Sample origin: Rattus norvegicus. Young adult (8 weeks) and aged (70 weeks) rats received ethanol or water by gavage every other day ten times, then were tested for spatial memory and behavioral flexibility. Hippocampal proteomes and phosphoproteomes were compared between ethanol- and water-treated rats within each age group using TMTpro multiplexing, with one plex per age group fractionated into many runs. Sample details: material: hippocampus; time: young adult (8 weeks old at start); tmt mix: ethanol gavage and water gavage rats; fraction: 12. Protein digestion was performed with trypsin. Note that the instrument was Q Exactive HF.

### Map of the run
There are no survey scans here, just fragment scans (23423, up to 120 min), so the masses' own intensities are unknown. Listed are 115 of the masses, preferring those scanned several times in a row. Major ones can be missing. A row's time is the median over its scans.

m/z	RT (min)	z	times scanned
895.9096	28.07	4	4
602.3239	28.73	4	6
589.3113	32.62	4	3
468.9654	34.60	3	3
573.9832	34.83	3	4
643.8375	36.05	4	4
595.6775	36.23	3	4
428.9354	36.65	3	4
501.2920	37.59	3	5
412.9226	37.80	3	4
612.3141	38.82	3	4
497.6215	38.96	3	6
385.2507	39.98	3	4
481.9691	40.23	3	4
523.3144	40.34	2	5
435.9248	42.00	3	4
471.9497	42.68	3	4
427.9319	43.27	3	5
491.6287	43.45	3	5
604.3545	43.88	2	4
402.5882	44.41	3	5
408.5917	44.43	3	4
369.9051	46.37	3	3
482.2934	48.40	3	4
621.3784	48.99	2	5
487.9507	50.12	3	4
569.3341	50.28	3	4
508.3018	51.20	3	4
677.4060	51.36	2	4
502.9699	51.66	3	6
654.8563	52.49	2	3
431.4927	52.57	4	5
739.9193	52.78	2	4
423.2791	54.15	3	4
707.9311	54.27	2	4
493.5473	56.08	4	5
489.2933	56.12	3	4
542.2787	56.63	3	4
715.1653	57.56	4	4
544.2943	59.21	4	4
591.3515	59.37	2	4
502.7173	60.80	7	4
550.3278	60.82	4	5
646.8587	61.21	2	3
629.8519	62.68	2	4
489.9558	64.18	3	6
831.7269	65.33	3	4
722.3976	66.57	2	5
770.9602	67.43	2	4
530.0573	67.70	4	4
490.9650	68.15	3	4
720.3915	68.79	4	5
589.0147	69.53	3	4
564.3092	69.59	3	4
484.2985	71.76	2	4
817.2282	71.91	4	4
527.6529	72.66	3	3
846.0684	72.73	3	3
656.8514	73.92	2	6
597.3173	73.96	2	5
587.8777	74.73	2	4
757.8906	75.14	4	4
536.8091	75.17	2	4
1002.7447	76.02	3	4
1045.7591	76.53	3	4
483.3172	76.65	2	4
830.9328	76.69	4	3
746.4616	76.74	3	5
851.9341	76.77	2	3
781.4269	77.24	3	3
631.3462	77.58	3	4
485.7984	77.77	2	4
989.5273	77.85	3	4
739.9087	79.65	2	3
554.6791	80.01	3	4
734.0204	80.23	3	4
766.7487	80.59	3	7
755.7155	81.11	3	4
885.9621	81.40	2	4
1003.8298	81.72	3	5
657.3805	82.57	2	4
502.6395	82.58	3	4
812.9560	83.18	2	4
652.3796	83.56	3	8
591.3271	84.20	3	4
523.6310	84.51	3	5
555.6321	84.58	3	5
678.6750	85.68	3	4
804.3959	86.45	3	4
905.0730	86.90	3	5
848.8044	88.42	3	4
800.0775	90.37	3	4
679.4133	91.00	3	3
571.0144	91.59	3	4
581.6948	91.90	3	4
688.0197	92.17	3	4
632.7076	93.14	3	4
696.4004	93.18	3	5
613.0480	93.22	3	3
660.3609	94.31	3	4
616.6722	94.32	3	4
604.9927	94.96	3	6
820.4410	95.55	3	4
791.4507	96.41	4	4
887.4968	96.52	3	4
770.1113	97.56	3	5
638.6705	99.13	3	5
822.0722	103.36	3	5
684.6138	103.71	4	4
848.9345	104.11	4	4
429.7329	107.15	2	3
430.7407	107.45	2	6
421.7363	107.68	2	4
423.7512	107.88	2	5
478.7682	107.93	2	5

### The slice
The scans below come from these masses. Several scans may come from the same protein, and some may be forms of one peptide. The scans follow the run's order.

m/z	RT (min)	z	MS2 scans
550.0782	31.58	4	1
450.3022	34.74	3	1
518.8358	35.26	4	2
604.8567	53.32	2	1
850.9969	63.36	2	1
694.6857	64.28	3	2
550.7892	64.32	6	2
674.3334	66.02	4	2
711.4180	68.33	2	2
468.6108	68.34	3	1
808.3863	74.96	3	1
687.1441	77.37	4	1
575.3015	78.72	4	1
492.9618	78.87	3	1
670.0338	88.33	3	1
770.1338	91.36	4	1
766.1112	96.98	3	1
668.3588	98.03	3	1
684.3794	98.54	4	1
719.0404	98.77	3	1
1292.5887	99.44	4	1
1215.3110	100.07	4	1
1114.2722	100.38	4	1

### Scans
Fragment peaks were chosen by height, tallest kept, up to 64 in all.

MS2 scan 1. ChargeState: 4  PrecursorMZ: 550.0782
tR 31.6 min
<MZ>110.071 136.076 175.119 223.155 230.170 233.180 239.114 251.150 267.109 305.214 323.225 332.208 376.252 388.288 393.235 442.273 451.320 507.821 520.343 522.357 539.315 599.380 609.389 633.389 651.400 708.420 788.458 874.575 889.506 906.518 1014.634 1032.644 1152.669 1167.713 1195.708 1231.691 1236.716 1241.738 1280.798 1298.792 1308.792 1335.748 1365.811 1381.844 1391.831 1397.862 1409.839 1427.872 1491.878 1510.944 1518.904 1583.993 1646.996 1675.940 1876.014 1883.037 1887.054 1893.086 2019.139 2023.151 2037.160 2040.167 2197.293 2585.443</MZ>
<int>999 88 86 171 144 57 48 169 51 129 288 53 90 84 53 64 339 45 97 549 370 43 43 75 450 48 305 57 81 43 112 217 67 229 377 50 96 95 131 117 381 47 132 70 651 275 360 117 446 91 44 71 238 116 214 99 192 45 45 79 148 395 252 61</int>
Match: [TMTpro]-HK[TMTpro]GTYLTHEAK[TMTpro] - 99%
Source protein: Cell adhesion molecule 3 (Cadm3, Q1WIM3)
Marked peaks:
451.320: y1
522.357: y2
651.400: y3
788.458: y4
889.506: y5
442.273: b1
874.575: b2
1032.644: b4
1195.708: b5
1308.792: b6
1409.839: b7
1675.940: b9
633.389: y3-H2O
1014.634: b4-H2O
507.821: b4-H2O^2+
1391.831: b7-H2O
1167.713: a5
1280.798: a6
1381.844: a7
2197.293: precursor
239.114: int. TH
267.109: int. HE
110.071: imm(H)
136.076: imm(Y)
305.214: intact tag

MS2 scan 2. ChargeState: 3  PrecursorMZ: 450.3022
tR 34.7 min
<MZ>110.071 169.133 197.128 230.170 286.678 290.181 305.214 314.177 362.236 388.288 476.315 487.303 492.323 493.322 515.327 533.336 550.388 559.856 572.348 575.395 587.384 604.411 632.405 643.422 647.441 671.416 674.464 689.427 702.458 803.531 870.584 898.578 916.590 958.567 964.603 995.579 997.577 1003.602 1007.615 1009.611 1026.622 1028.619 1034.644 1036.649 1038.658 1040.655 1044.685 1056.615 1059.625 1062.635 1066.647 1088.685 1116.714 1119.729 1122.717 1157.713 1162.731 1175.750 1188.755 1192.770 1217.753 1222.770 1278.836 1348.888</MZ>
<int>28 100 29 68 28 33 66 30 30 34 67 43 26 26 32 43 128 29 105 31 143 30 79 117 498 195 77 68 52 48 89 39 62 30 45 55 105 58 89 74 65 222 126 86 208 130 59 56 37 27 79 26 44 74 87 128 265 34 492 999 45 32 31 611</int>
Match: unknown

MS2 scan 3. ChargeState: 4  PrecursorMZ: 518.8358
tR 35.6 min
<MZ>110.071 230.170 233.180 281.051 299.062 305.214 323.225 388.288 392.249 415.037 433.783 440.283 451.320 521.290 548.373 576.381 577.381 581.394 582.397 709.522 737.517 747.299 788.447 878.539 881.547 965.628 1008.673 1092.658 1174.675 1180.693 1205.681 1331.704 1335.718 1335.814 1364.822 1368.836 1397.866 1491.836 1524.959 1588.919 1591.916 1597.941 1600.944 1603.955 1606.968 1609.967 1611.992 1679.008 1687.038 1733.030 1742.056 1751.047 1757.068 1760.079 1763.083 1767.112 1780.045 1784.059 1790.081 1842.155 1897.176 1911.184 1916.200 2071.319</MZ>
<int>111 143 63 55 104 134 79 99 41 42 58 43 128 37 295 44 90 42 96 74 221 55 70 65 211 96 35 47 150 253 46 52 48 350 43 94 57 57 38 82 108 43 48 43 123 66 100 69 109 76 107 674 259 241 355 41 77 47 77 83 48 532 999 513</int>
Match: [TMTpro]-K[TMTpro]PEEK[TMTpro]PK[TMTpro] - 85%
Source protein: Neurofilament heavy polypeptide (Nefh, P16884)
Marked peaks:
451.320: y1
548.373: y2
1335.814: y6
737.517: b1
1092.658: b4
1524.959: b5
709.522: a1
305.214: intact tag

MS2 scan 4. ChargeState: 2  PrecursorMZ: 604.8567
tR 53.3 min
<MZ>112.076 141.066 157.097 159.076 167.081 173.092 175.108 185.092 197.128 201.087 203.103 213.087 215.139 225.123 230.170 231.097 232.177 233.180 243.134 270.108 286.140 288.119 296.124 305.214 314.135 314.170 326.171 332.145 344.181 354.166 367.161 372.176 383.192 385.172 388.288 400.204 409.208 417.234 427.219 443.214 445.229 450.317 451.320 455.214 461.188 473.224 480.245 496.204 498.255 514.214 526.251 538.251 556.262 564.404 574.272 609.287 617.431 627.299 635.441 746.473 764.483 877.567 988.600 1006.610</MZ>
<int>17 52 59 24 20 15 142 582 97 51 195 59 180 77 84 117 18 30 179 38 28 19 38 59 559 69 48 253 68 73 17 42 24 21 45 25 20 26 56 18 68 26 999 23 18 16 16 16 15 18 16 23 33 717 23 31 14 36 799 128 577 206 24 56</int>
Match: TTELEALK[TMTpro] - 99%
Source protein: Neurofilament heavy polypeptide (Nefh, P16884)
Marked peaks:
451.320: y1
564.404: y2
635.441: y3
764.483: y4
877.567: y5
1006.610: y6
203.103: b2
332.145: b3
445.229: b4
574.272: b5
617.431: y3-H2O
746.473: y4-H2O
988.600: y6-H2O
185.092: b2-H2O
314.135: b3-H2O
427.219: b4-H2O
556.262: b5-H2O
627.299: b6-H2O
175.108: a2
417.234: a4
173.092: int. EA-CO
201.087: int. EA
213.087: int. TE-H2O
215.139: int. EL-CO
225.123: int. EL-H2O
231.097: int. TE
243.134: int. EL
314.170: int. LEA
326.171: int. TEL-H2O
344.181: int. TEL
354.166: int. ELE-H2O
372.176: int. ELE
443.214: int. ELEA
473.224: int. TELE
305.214: intact tag

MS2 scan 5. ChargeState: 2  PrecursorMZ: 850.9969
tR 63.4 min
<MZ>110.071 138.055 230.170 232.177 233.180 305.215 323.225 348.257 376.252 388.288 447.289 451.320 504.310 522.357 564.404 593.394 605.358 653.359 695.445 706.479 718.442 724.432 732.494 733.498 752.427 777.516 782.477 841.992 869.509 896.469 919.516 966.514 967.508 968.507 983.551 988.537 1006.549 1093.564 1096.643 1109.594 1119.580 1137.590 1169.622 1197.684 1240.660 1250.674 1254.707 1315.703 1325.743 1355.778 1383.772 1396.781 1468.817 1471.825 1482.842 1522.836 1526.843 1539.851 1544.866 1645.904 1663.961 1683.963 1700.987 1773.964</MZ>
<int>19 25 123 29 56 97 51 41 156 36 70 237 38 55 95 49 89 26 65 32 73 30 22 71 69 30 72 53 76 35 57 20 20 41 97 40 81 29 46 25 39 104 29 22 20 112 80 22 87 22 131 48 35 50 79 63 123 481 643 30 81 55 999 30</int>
Match: [TMTpro]-AAGTLNSSMLK[TMTpro] - 99%
Source protein: TIAM Rac1 associated GEF 1 (Tiam1, A0ABK0LCY7)
Marked peaks:
451.320: y1
564.404: y2
695.445: y3
782.477: y4
869.509: y5
983.551: y6
1096.643: y7
1197.684: y8
1254.707: y9
1325.743: y10
376.252: b1
447.289: b2
504.310: b3
605.358: b4
718.442: b5
919.516: b7
1006.549: b8
1137.590: b9
1250.674: b10
988.537: b8-H2O
1119.580: b9-H2O
348.257: a1
1109.594: a9
841.992: precursor-H2O^2+
1700.987: precursor
305.215: intact tag

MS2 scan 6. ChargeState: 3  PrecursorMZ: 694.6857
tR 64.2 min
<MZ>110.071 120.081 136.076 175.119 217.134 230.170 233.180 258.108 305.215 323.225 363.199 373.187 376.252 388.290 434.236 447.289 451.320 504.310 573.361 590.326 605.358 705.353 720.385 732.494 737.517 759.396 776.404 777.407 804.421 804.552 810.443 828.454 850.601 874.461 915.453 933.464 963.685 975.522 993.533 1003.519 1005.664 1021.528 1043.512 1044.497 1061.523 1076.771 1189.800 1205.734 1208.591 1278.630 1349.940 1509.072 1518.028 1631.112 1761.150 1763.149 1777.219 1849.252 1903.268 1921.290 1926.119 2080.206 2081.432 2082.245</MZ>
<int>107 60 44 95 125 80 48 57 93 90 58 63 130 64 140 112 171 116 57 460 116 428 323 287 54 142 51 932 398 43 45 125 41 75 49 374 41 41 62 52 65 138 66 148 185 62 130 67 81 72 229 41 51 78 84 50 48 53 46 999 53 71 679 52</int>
Match: [TMTpro]-AAGTDGPFQEVDGVASTR - 99%
Source protein: Receptor-type tyrosine-protein phosphatase F (Ptprf, Q64604)
Marked peaks:
175.119: y1
363.199: y3
434.236: y4
590.326: y6
705.353: y7
804.421: y8
933.464: y9
1061.523: y10
1208.591: y11
376.252: b1
447.289: b2
504.310: b3
605.358: b4
720.385: b5
777.407: b6
874.461: b7
1021.528: b8
1278.630: b10
915.453: y9-H2O
1043.512: y10-H2O
1044.497: y10-NH3
759.396: b6-H2O
1003.519: b8-H2O
993.533: a8
258.108: int. QE
373.187: int. PFQ
120.081: imm(F)
305.215: intact tag

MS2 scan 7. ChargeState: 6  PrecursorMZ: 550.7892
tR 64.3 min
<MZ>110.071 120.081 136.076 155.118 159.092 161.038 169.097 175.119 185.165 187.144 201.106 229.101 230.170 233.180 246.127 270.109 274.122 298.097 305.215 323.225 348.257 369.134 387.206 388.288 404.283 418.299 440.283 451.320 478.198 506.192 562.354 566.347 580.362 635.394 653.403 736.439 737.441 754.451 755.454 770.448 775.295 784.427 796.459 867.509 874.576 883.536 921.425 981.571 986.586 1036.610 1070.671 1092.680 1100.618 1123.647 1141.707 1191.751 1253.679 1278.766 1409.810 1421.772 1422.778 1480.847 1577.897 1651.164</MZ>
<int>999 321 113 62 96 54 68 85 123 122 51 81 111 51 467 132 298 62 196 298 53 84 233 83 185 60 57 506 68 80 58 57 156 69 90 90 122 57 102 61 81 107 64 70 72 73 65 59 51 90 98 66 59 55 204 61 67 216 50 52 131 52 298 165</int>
Match: no confident match

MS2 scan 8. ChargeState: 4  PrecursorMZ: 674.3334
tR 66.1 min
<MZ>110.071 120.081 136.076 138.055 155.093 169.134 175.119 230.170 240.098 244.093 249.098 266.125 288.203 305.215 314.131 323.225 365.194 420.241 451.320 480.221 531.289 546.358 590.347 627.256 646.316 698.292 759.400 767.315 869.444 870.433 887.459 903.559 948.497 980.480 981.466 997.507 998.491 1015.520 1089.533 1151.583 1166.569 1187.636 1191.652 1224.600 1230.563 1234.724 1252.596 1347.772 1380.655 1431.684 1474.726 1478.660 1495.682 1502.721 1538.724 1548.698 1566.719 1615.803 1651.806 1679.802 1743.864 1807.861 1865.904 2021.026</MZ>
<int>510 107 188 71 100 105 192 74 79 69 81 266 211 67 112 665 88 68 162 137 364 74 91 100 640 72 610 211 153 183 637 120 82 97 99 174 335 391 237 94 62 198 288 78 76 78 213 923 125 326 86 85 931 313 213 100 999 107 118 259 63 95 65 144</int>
Match: [TMTpro]-HQVDM[Oxidation]ASYQDAIQQLDNELR - 99%
Source protein: Neurofilament heavy polypeptide (Nefh, P16884)
Marked peaks:
175.119: y1
288.203: y2
531.289: y4
646.316: y5
759.400: y6
887.459: y7
1015.520: y8
1089.533: b7
1252.596: b8
1380.655: b9
1495.682: b10
1566.719: b11
1679.802: b12
1807.861: b13
869.444: y7-H2O
870.433: y7-NH3
997.507: y8-H2O
998.491: y8-NH3
1431.684: b10-CH4SO
1478.660: b10-NH3
1502.721: b11-CH4SO
1548.698: b11-H2O
1615.803: b12-CH4SO
1743.864: b13-CH4SO
1224.600: a8
1538.724: a11
1651.806: a12
244.093: int. QD
110.071: imm(H)
136.076: imm(Y)
305.215: intact tag

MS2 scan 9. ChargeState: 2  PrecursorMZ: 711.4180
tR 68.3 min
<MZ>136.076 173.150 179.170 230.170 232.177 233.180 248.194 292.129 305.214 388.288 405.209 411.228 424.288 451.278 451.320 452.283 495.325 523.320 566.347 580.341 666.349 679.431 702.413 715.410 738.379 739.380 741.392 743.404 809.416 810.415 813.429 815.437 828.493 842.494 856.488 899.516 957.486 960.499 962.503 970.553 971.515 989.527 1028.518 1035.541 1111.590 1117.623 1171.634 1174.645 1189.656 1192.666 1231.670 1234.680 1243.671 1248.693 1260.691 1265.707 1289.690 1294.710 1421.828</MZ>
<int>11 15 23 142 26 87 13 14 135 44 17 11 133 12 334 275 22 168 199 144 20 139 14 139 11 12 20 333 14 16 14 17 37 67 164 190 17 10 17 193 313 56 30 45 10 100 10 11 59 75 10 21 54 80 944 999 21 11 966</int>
Match: [TMTpro]-FAGYIDK[TMTpro] - 99%
Source protein: Neurofilament heavy polypeptide (Nefh, P16884)
Marked peaks:
451.320: y1
566.347: y2
679.431: y3
842.494: y4
899.516: y5
970.553: y6
452.283: b1
523.320: b2
580.341: b3
743.404: b4
856.488: b5
971.515: b6
424.288: a1
495.325: a2
715.410: a4
828.493: a5
702.413: precursor-H2O^2+
1421.828: precursor
292.129: int. AGY
136.076: imm(Y)
305.214: intact tag

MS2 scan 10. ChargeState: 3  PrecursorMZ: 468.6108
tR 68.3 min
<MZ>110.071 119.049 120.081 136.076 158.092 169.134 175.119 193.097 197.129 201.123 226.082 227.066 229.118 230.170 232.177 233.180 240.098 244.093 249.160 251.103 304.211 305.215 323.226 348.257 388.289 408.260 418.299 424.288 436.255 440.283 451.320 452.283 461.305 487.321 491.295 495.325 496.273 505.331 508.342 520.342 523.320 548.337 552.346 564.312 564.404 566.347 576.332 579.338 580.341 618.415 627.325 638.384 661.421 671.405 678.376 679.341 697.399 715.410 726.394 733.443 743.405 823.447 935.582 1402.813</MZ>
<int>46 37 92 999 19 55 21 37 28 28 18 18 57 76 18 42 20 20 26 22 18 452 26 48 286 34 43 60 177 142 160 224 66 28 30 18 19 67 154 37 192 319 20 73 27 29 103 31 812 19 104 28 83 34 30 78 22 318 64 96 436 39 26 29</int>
Against scan 9, the neutral mass is about 18.01 Da lighter. Shared peaks include that scan's b1, b2, b3, b4 and y1. Shifted by that mass: that scan's y2 to 548.337, y3 to 661.421.
Match: [TMTpro]-FAGYID[Dehydrated]K[TMTpro] - 90%
Source protein: Neurofilament heavy polypeptide (Nefh, P16884)
Marked peaks:
451.320: y1
548.337: y2
661.421: y3
452.283: b1
523.320: b2
580.341: b3
743.405: b4
424.288: a1
495.325: a2
552.346: a3
715.410: a4
120.081: imm(F)
136.076: imm(Y)
305.215: intact tag

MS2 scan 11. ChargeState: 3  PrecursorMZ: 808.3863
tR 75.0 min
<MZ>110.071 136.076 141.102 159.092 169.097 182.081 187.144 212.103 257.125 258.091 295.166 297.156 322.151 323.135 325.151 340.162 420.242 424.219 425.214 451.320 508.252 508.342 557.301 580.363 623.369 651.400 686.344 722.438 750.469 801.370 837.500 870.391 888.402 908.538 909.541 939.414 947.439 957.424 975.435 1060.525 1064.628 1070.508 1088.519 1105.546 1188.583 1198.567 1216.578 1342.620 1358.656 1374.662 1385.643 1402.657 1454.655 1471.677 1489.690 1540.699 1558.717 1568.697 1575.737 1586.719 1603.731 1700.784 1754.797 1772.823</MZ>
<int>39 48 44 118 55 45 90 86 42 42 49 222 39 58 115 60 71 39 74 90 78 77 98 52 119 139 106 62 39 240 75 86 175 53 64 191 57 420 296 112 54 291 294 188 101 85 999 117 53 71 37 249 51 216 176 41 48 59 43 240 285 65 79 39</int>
Match: [TMTpro]-DHEDSSLQWSNPAQQTLY - 99%
Source protein: Cell adhesion molecule 3 (Cadm3, Q1WIM3)
Marked peaks:
182.081: y1
295.166: y2
420.242: b1
557.301: b2
686.344: b3
801.370: b4
888.402: b5
975.435: b6
1088.519: b7
1216.578: b8
1402.657: b9
1489.690: b10
1603.731: b11
1700.784: b12
870.391: b5-H2O
957.424: b6-H2O
1070.508: b7-H2O
1198.567: b8-H2O
1385.643: b9-NH3
1471.677: b10-H2O
1586.719: b11-NH3
1754.797: b13-NH3
947.439: a6
1060.525: a7
1188.583: a8
1374.662: a9
1575.737: a11
141.102: int. PA-CO
169.097: int. PA
212.103: int. NP
257.125: int. QQ
297.156: int. PAQ
425.214: int. PAQQ
110.071: imm(H)
136.076: imm(Y)
159.092: imm(W)

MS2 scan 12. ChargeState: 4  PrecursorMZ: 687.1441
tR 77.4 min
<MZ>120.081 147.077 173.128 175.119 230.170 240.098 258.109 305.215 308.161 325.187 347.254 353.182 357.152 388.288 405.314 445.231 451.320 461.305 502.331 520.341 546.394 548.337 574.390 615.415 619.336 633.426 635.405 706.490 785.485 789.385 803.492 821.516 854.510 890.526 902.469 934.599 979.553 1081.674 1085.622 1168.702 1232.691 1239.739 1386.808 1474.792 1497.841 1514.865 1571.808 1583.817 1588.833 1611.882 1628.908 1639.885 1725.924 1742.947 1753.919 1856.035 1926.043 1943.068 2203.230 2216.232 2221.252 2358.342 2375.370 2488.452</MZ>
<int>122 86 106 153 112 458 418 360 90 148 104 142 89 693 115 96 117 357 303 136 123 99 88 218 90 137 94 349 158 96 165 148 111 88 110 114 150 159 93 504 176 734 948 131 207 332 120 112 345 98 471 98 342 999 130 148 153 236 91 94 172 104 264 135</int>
Match: EQIK[TMTpro]SLNNQFASFIDK[TMTpro]VR - 99%
Source protein: Keratin, type II cytoskeletal 1 (KRT1, P04264, Homo sapiens) (or a close relative), a common contaminant
Marked peaks:
175.119: y1
706.490: y3
821.516: y4
934.599: y5
1081.674: y6
1168.702: y7
1239.739: y8
1386.808: y9
1514.865: y10
1628.908: y11
1742.947: y12
1856.035: y13
1943.068: y14
2375.370: y15
2488.452: y16
258.109: b2
803.492: b4
890.526: b5
1497.841: y10-NH3
1611.882: y11-NH3
1725.924: y12-NH3
1926.043: y14-NH3
2358.342: y15-NH3
240.098: b2-H2O
353.182: b3-H2O
785.485: b4-H2O
357.152: int. NNQ
502.331: int. K[TMTpro]S-H2O
520.341: int. K[TMTpro]S
546.394: int. IK[TMTpro]
548.337: int. DK[TMTpro]
615.415: int. IK[TMTpro]S-H2O
633.426: int. IK[TMTpro]S
120.081: imm(F)
305.215: intact tag

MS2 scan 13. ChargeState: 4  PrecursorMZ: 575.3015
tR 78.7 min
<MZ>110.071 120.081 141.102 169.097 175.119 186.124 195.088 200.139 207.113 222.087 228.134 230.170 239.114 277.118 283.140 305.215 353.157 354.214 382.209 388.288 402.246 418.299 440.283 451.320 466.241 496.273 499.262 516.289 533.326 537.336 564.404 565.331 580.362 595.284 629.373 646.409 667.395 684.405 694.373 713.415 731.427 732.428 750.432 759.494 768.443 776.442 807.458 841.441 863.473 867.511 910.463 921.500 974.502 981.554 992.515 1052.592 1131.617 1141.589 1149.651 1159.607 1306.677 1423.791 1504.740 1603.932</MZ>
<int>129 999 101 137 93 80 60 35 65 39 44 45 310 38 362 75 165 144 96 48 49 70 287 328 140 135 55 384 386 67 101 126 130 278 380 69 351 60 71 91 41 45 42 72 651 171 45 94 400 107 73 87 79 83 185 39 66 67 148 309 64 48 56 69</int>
Match: [TMTpro]-THNLEPYFESFINNLR - 99%
Source protein: Keratin, type II cytoskeletal 1 (KRT1, P04264, Homo sapiens) (or a close relative), a common contaminant
Marked peaks:
175.119: y1
402.246: y3
516.289: y4
629.373: y5
776.442: y6
863.473: y7
992.515: y8
1159.607: b7
1306.677: b8
499.262: y4-NH3
974.502: y8-H2O
1141.589: b7-H2O
1504.740: b10-H2O
1131.617: a7
110.071: imm(H)
120.081: imm(F)
305.215: intact tag

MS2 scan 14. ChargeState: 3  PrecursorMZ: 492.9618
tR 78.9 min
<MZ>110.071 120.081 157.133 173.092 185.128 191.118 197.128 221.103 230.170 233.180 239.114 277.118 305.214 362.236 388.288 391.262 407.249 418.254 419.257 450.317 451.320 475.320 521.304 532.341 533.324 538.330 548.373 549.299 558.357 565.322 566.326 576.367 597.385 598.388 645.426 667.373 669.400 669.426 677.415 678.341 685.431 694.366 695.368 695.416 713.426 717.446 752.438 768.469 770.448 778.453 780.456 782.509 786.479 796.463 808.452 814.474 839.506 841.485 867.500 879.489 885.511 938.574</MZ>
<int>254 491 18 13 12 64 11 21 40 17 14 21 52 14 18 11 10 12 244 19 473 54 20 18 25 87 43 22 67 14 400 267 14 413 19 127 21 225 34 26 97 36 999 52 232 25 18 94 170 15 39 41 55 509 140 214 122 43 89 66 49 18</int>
Match: [TMTpro]-NFEIAFK[TMTpro] - 99%
Source protein: Calcium uptake protein 1, mitochondrial (Micu1, Q6P6Q9)
Marked peaks:
451.320: y1
598.388: y2
669.426: y3
782.509: y4
419.257: b1
566.326: b2
695.368: b3
808.452: b4
879.489: b5
521.304: y6-NH3^2+
549.299: b2-NH3
678.341: b3-NH3
391.262: a1
538.330: a2
667.373: a3
780.456: a4
157.133: int. IA-CO
185.128: int. IA
277.118: int. FE
120.081: imm(F)
305.214: intact tag

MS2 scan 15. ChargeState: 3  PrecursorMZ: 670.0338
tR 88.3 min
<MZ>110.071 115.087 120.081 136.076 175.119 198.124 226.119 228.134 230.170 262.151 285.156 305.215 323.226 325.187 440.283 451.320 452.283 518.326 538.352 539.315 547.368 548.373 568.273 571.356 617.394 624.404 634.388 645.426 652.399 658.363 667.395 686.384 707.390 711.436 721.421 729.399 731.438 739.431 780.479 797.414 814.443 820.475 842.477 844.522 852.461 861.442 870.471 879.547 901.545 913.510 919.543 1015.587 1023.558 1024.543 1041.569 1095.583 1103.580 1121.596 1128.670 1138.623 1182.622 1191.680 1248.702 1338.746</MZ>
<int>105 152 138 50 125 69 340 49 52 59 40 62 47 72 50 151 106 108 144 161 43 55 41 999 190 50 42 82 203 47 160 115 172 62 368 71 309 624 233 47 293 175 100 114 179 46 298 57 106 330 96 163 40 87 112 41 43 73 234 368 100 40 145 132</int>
Match: [TMTpro]-FSLSMPQVQDPSLVR - 99%
Source protein: Receptor-type tyrosine-protein phosphatase F (Ptprf, Q64604)
Marked peaks:
175.119: y1
571.356: y5
686.384: y6
814.443: y7
913.510: y8
1041.569: y9
1138.623: y10
452.283: b1
539.315: b2
652.399: b3
739.431: b4
870.471: b5
1095.583: b7
797.414: y7-NH3
1023.558: y9-H2O
1024.543: y9-NH3
1121.596: y10-NH3
634.388: b3-H2O
721.421: b4-H2O
852.461: b5-H2O
624.404: a3
711.436: a4
842.477: a5
198.124: int. PQ-CO
226.119: int. PQ
228.134: int. QV
325.187: int. PQV
568.273: int. PQVQD
120.081: imm(F)
305.215: intact tag

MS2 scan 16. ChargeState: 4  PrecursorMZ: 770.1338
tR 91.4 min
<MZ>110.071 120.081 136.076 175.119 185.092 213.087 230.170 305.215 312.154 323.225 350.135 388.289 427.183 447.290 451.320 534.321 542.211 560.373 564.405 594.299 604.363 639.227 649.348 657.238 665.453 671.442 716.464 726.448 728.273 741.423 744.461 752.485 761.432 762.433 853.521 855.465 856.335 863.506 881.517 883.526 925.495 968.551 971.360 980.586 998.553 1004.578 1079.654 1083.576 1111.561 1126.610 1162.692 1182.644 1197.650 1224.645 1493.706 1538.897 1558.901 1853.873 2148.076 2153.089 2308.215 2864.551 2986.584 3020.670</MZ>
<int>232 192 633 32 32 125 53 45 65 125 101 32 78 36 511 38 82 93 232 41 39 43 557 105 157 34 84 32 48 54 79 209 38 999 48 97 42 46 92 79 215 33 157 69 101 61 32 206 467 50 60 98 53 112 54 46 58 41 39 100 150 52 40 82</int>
Match: [TMTpro]-GTADLYADLPDVDDDAQDMSTLK[TMTpro] - 99%
Source protein: Conserved oligomeric Golgi complex subunit 5 (Cog5, A0A8I6G993)
Marked peaks:
451.320: y1
564.405: y2
665.453: y3
752.485: y4
883.526: y5
998.553: y6
1126.610: y7
1197.650: y8
1853.873: y14
534.321: b3
649.348: b4
762.433: b5
925.495: b6
1111.561: b8
1224.645: b9
185.092: int. PD-CO
213.087: int. PD
312.154: int. PDV
350.135: int. YAD
427.183: int. PDVD
542.211: int. PDVDD
657.238: int. PDVDDD
136.076: imm(Y)
305.215: intact tag

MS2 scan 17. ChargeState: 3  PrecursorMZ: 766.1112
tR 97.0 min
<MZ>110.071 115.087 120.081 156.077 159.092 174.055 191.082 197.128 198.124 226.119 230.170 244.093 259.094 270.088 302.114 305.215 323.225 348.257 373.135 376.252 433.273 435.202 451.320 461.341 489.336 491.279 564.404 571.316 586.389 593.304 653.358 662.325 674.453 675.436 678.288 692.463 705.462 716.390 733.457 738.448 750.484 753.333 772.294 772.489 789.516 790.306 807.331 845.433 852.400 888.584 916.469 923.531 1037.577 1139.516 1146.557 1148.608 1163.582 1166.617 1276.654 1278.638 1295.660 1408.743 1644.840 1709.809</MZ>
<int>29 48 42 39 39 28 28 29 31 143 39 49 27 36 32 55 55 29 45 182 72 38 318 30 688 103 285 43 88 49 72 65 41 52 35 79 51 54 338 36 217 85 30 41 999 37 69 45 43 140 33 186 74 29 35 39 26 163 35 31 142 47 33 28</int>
Match: none found

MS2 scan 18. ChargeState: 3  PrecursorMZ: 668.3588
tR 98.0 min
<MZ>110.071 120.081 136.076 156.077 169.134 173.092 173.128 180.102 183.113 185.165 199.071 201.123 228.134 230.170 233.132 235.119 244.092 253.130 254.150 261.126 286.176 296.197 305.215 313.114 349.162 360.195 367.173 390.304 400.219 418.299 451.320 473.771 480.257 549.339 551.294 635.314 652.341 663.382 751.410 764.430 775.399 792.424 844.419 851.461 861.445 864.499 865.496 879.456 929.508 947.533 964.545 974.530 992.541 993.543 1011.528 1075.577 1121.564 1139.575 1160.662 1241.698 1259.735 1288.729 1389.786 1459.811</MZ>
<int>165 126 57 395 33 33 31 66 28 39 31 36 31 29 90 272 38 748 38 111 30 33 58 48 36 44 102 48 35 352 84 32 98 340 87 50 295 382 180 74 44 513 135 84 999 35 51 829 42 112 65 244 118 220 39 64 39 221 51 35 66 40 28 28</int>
Match: [TMTpro]-LMNESLM[Oxidation]LVTALNPH - 99%
Source protein: Fumarate hydratase, mitochondrial (Fh, P14408)
Marked peaks:
156.077: y1
253.130: y2
367.173: y3
480.257: y4
551.294: y5
652.341: y6
751.410: y7
864.499: y8
1011.528: y9
418.299: b1
549.339: b2
663.382: b3
792.424: b4
879.456: b5
992.541: b6
1139.575: b7
235.119: y2-H2O
349.162: y3-H2O
635.314: y6-NH3
947.533: y9-CH4SO
775.399: b4-NH3
861.445: b5-H2O
974.530: b6-H2O
1075.577: b7-CH4SO
1121.564: b7-H2O
1459.811: b11-CH4SO
390.304: a1
764.430: a4
851.461: a5
964.545: a6
173.092: int. TA
173.128: int. SL-CO
183.113: int. SL-H2O
201.123: int. SL
228.134: int. LN
233.132: int. LM[Oxidation]-CO
244.092: int. NE
261.126: int. LM[Oxidation]
286.176: int. TAL
360.195: int. M[Oxidation]LV
400.219: int. TALN
110.071: imm(H)
305.215: intact tag

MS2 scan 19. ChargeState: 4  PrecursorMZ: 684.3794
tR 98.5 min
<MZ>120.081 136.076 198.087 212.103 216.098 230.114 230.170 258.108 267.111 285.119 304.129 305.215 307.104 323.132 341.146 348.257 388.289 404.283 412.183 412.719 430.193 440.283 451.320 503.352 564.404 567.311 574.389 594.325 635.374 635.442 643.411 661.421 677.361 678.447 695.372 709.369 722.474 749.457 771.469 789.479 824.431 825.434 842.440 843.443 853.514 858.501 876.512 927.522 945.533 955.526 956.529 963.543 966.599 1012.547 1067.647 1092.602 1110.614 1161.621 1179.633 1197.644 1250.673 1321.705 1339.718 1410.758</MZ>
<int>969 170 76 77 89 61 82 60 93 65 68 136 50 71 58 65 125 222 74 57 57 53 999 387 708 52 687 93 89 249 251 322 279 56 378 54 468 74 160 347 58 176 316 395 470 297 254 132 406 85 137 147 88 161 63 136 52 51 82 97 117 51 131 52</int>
Match: [TMTpro]-VVASQSSFSAAAEQTIMSALK[TMTpro] - 99%
Source protein: Conserved oligomeric Golgi complex subunit 5 (Cog5, A0A8I6G993)
Marked peaks:
451.320: y1
564.404: y2
635.442: y3
722.474: y4
853.514: y5
966.599: y6
1067.647: y7
404.283: b1
503.352: b2
574.389: b3
661.421: b4
789.479: b5
876.512: b6
963.543: b7
1110.614: b8
1197.644: b9
1339.718: b11
1410.758: b12
643.411: b4-H2O
771.469: b5-H2O
858.501: b6-H2O
945.533: b7-H2O
1092.602: b8-H2O
1179.633: b9-H2O
1250.673: b10-H2O
1321.705: b11-H2O
198.087: int. SQ-H2O
212.103: int. QT-H2O
216.098: int. SQ
230.114: int. QT
258.108: int. EQ
430.193: int. AEQT
120.081: imm(F)
305.215: intact tag

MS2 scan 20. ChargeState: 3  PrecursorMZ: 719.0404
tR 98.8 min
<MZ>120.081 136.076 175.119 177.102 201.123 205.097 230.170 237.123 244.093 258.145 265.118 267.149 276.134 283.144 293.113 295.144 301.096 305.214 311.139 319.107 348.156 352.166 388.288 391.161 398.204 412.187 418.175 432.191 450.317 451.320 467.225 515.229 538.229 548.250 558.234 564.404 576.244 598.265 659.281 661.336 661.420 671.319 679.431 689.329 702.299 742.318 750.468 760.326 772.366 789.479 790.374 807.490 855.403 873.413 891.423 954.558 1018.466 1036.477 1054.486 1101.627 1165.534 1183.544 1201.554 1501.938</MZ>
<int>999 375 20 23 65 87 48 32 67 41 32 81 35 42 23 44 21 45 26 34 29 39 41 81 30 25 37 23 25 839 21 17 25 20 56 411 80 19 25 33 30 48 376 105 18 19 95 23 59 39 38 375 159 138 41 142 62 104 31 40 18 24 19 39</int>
Match: SGLC[Carbamidomethyl]SALTTYFFGADLK[TMTpro] - 99%
Source protein: Calcium uptake protein 1, mitochondrial (Micu1, Q6P6Q9)
Marked peaks:
451.320: y1
564.404: y2
679.431: y3
750.468: y4
807.490: y5
954.558: y6
1101.627: y7
258.145: b3
418.175: b4
576.244: b6
689.329: b7
790.374: b8
891.423: b9
1054.486: b10
1201.554: b11
661.420: y3-H2O
789.479: y5-H2O
558.234: b6-H2O
671.319: b7-H2O
772.366: b8-H2O
873.413: b9-H2O
1036.477: b10-H2O
1183.544: b11-H2O
548.250: a6
661.336: a7
177.102: int. FG-CO
205.097: int. FG
237.123: int. TY-CO
244.093: int. GAD
265.118: int. TY
267.149: int. FF-CO
276.134: int. FGA
283.144: int. YF-CO
295.144: int. FF
301.096: int. C[Carbamidomethyl]SA-H2O
311.139: int. YF
319.107: int. C[Carbamidomethyl]SA
352.166: int. FFG
391.161: int. FGAD
412.187: int. TYF
432.191: int. LC[Carbamidomethyl]SA
515.229: int. YFFG
120.081: imm(F)
136.076: imm(Y)
305.214: intact tag

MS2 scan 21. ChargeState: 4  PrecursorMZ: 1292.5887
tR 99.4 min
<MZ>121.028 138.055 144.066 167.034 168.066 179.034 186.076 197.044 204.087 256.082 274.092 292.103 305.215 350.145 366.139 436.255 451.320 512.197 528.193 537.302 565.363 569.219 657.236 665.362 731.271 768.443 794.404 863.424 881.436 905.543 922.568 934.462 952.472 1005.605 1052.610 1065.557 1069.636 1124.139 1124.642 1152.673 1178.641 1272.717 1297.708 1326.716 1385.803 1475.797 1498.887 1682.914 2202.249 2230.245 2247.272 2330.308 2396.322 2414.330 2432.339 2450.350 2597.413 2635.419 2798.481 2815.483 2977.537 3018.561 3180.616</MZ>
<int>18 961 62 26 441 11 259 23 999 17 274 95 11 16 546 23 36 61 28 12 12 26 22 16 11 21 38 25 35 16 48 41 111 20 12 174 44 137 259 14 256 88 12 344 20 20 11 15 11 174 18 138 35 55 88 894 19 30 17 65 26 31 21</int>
Match: [TMTpro]-MTQESALIFPFLN[Glycan:HexNAc6Hex6Fuc1NeuAc2]K[TMTpro] at M+1 - 90%
Source protein: Cell adhesion molecule 3 (Cadm3, Q1WIM3)
Marked peaks:
451.320: y1
565.363: y2
922.568: y5
1069.636: y6
436.255: b1
537.302: b2
665.362: b3
794.404: b4
881.436: b5
952.472: b6
1065.557: b7
1178.641: b8
1682.914: b12
905.543: y5-NH3
1052.610: y6-NH3
863.424: b5-H2O
934.462: b6-H2O
138.055: HexNAc fragment
144.066: HexNAc fragment
168.066: HexNAc-2H2O
186.076: HexNAc-H2O
204.087: HexNAc
274.092: NeuAc-H2O
292.103: NeuAc
366.139: HexHexNAc
512.197: HexHexNAcFuc
528.193: Hex2HexNAc
657.236: HexHexNAcNeuAc
1124.139: Y0^2+
2247.272: Y0
2450.350: Y1
2815.483: Y3
2977.537: Y4
305.215: intact tag
1124.642: Y0^2+ iso1

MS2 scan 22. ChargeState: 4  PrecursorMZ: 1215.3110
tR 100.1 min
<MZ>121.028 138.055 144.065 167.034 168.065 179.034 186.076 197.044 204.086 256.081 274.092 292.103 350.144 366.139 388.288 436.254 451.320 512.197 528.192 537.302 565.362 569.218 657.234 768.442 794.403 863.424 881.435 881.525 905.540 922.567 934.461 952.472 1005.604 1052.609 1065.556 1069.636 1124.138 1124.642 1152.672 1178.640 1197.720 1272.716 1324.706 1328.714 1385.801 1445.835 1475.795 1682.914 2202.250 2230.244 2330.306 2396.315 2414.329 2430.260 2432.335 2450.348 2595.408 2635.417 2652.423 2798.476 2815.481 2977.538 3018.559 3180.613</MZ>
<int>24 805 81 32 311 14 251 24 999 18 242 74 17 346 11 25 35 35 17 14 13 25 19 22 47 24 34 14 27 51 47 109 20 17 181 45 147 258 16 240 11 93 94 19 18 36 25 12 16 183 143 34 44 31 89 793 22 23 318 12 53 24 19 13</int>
Match: [TMTpro]-MTQESALIFPFLNK[TMTpro] plus an N-glycan near 2611 Da; its composition is open - 90%
Source protein: Cell adhesion molecule 3 (Cadm3, Q1WIM3)
Marked peaks:
451.320: y1
565.362: y2
922.567: y5
1069.636: y6
436.254: b1
537.302: b2
794.403: b4
881.435: b5
952.472: b6
1065.556: b7
1178.640: b8
1682.914: b12
905.540: y5-NH3
1052.609: y6-NH3
863.424: b5-H2O
934.461: b6-H2O
138.055: HexNAc fragment
144.065: HexNAc fragment
168.065: HexNAc-2H2O
186.076: HexNAc-H2O
204.086: HexNAc
274.092: NeuAc-H2O
292.103: NeuAc
366.139: HexHexNAc
528.192: Hex2HexNAc
657.234: HexHexNAcNeuAc
1124.138: Y0^2+
2450.348: Y1
2815.481: Y3
2977.538: Y4
1124.642: Y0^2+ iso1

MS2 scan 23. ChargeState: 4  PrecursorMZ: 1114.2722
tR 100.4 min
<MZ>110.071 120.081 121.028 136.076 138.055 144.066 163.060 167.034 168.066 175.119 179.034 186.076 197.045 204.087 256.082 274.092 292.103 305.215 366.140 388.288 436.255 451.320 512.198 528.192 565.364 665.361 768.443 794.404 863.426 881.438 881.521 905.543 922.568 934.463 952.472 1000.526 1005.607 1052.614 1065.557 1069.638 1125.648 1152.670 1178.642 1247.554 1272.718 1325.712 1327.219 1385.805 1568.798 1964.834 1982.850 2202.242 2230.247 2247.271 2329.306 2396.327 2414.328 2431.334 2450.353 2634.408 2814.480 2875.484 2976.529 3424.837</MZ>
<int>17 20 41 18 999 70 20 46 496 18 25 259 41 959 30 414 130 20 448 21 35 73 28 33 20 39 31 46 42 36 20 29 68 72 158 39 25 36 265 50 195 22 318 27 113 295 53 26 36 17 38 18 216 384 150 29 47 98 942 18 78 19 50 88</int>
Match: [TMTpro]-MTQESALIFPFLNK[TMTpro] carrying about 2206 Da of N-glycan of unsettled composition, taking the precursor as the M+1 isotope peak - 90%
Source protein: Cell adhesion molecule 3 (Cadm3, Q1WIM3)
Marked peaks:
451.320: y1
565.364: y2
922.568: y5
1069.638: y6
436.255: b1
665.361: b3
794.404: b4
881.438: b5
952.472: b6
1065.557: b7
1178.642: b8
1325.712: b9
905.543: y5-NH3
1052.614: y6-NH3
863.426: b5-H2O
934.463: b6-H2O
138.055: HexNAc fragment
144.066: HexNAc fragment
168.066: HexNAc-2H2O
186.076: HexNAc-H2O
204.087: HexNAc
274.092: NeuAc-H2O
292.103: NeuAc
366.140: HexHexNAc
512.198: HexHexNAcFuc
528.192: Hex2HexNAc
1327.219: Y2^2+
2247.271: Y0
2450.353: Y1
120.081: imm(F)
305.215: intact tag

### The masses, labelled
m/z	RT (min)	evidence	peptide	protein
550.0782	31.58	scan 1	[TMTpro]-HK[TMTpro]GTYLTHEAK[TMTpro]	Cadm3
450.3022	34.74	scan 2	unknown	-
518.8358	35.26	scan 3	[TMTpro]-K[TMTpro]PEEK[TMTpro]PK[TMTpro]	Nefh
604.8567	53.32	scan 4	TTELEALK[TMTpro]	Nefh
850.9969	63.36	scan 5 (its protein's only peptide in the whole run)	[TMTpro]-AAGTLNSSMLK[TMTpro]	Tiam1 (rests on one peptide)
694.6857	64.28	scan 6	[TMTpro]-AAGTDGPFQEVDGVASTR	Ptprf
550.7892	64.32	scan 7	unknown	-
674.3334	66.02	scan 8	[TMTpro]-HQVDM[Oxidation]ASYQDAIQQLDNELR	Nefh
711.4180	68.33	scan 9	[TMTpro]-FAGYIDK[TMTpro]	Nefh
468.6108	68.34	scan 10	[TMTpro]-FAGYID[Dehydrated]K[TMTpro]	Nefh
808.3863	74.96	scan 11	[TMTpro]-DHEDSSLQWSNPAQQTLY	Cadm3
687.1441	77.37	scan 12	EQIK[TMTpro]SLNNQFASFIDK[TMTpro]VR	KRT1 of Homo sapiens (or a close relative), a contaminant
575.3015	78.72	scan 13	[TMTpro]-THNLEPYFESFINNLR	KRT1 of Homo sapiens (or a close relative), a contaminant
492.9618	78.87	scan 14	[TMTpro]-NFEIAFK[TMTpro]	Micu1
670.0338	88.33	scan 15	[TMTpro]-FSLSMPQVQDPSLVR	Ptprf
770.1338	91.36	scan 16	[TMTpro]-GTADLYADLPDVDDDAQDMSTLK[TMTpro]	Cog5
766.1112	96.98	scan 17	unknown	-
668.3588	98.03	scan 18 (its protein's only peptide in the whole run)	[TMTpro]-LMNESLM[Oxidation]LVTALNPH	Fh (rests on one peptide)
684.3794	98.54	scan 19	[TMTpro]-VVASQSSFSAAAEQTIMSALK[TMTpro]	Cog5
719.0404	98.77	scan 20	SGLC[Carbamidomethyl]SALTTYFFGADLK[TMTpro]	Micu1
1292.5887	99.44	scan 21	[TMTpro]-MTQESALIFPFLN[Glycan:HexNAc6Hex6Fuc1NeuAc2]K[TMTpro] at M+1	Cadm3
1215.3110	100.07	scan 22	[TMTpro]-MTQESALIFPFLNK[TMTpro] with an N-glycan of about 2611 Da, composition not settled	Cadm3
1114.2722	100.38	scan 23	[TMTpro]-MTQESALIFPFLNK[TMTpro], glycosylated (about 2206 Da of glycan, composition uncertain), taking the precursor as the M+1 isotope peak	Cadm3

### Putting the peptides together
- Scans 1, 11, 21, 22 and 23: 3 peptides of Cell adhesion molecule 3 (Cadm3, Q1WIM3). These scans cover residues 52-69, 276-289 and 356-366 of its 396 residues.
- Scans 3, 4, 8, 9 and 10: 4 peptides of Neurofilament heavy polypeptide (Nefh, P16884). These scans cover residues 105-111, 325-332, 349-368 and 1015-1021 of its 1072 residues.
- Scans 6 and 15: 2 peptides of Receptor-type tyrosine-protein phosphatase F (Ptprf, Q64604). These scans cover residues 356-373 and 1107-1121 of its 1898 residues.
- Scans 12 and 13: 2 peptides of Keratin, type II cytoskeletal 1 (KRT1, P04264, Homo sapiens), a common contaminant. These scans cover residues 182-199 and 224-239 of its 644 residues.
- Scans 14 and 20: 2 peptides of Calcium uptake protein 1, mitochondrial (Micu1, Q6P6Q9). These scans cover residues 224-230 and 274-290 of its 477 residues.
- Scans 16 and 19: 2 peptides of Conserved oligomeric Golgi complex subunit 5 (Cog5, A0A8I6G993). These scans cover residues 411-433 and 563-583 of its 856 residues.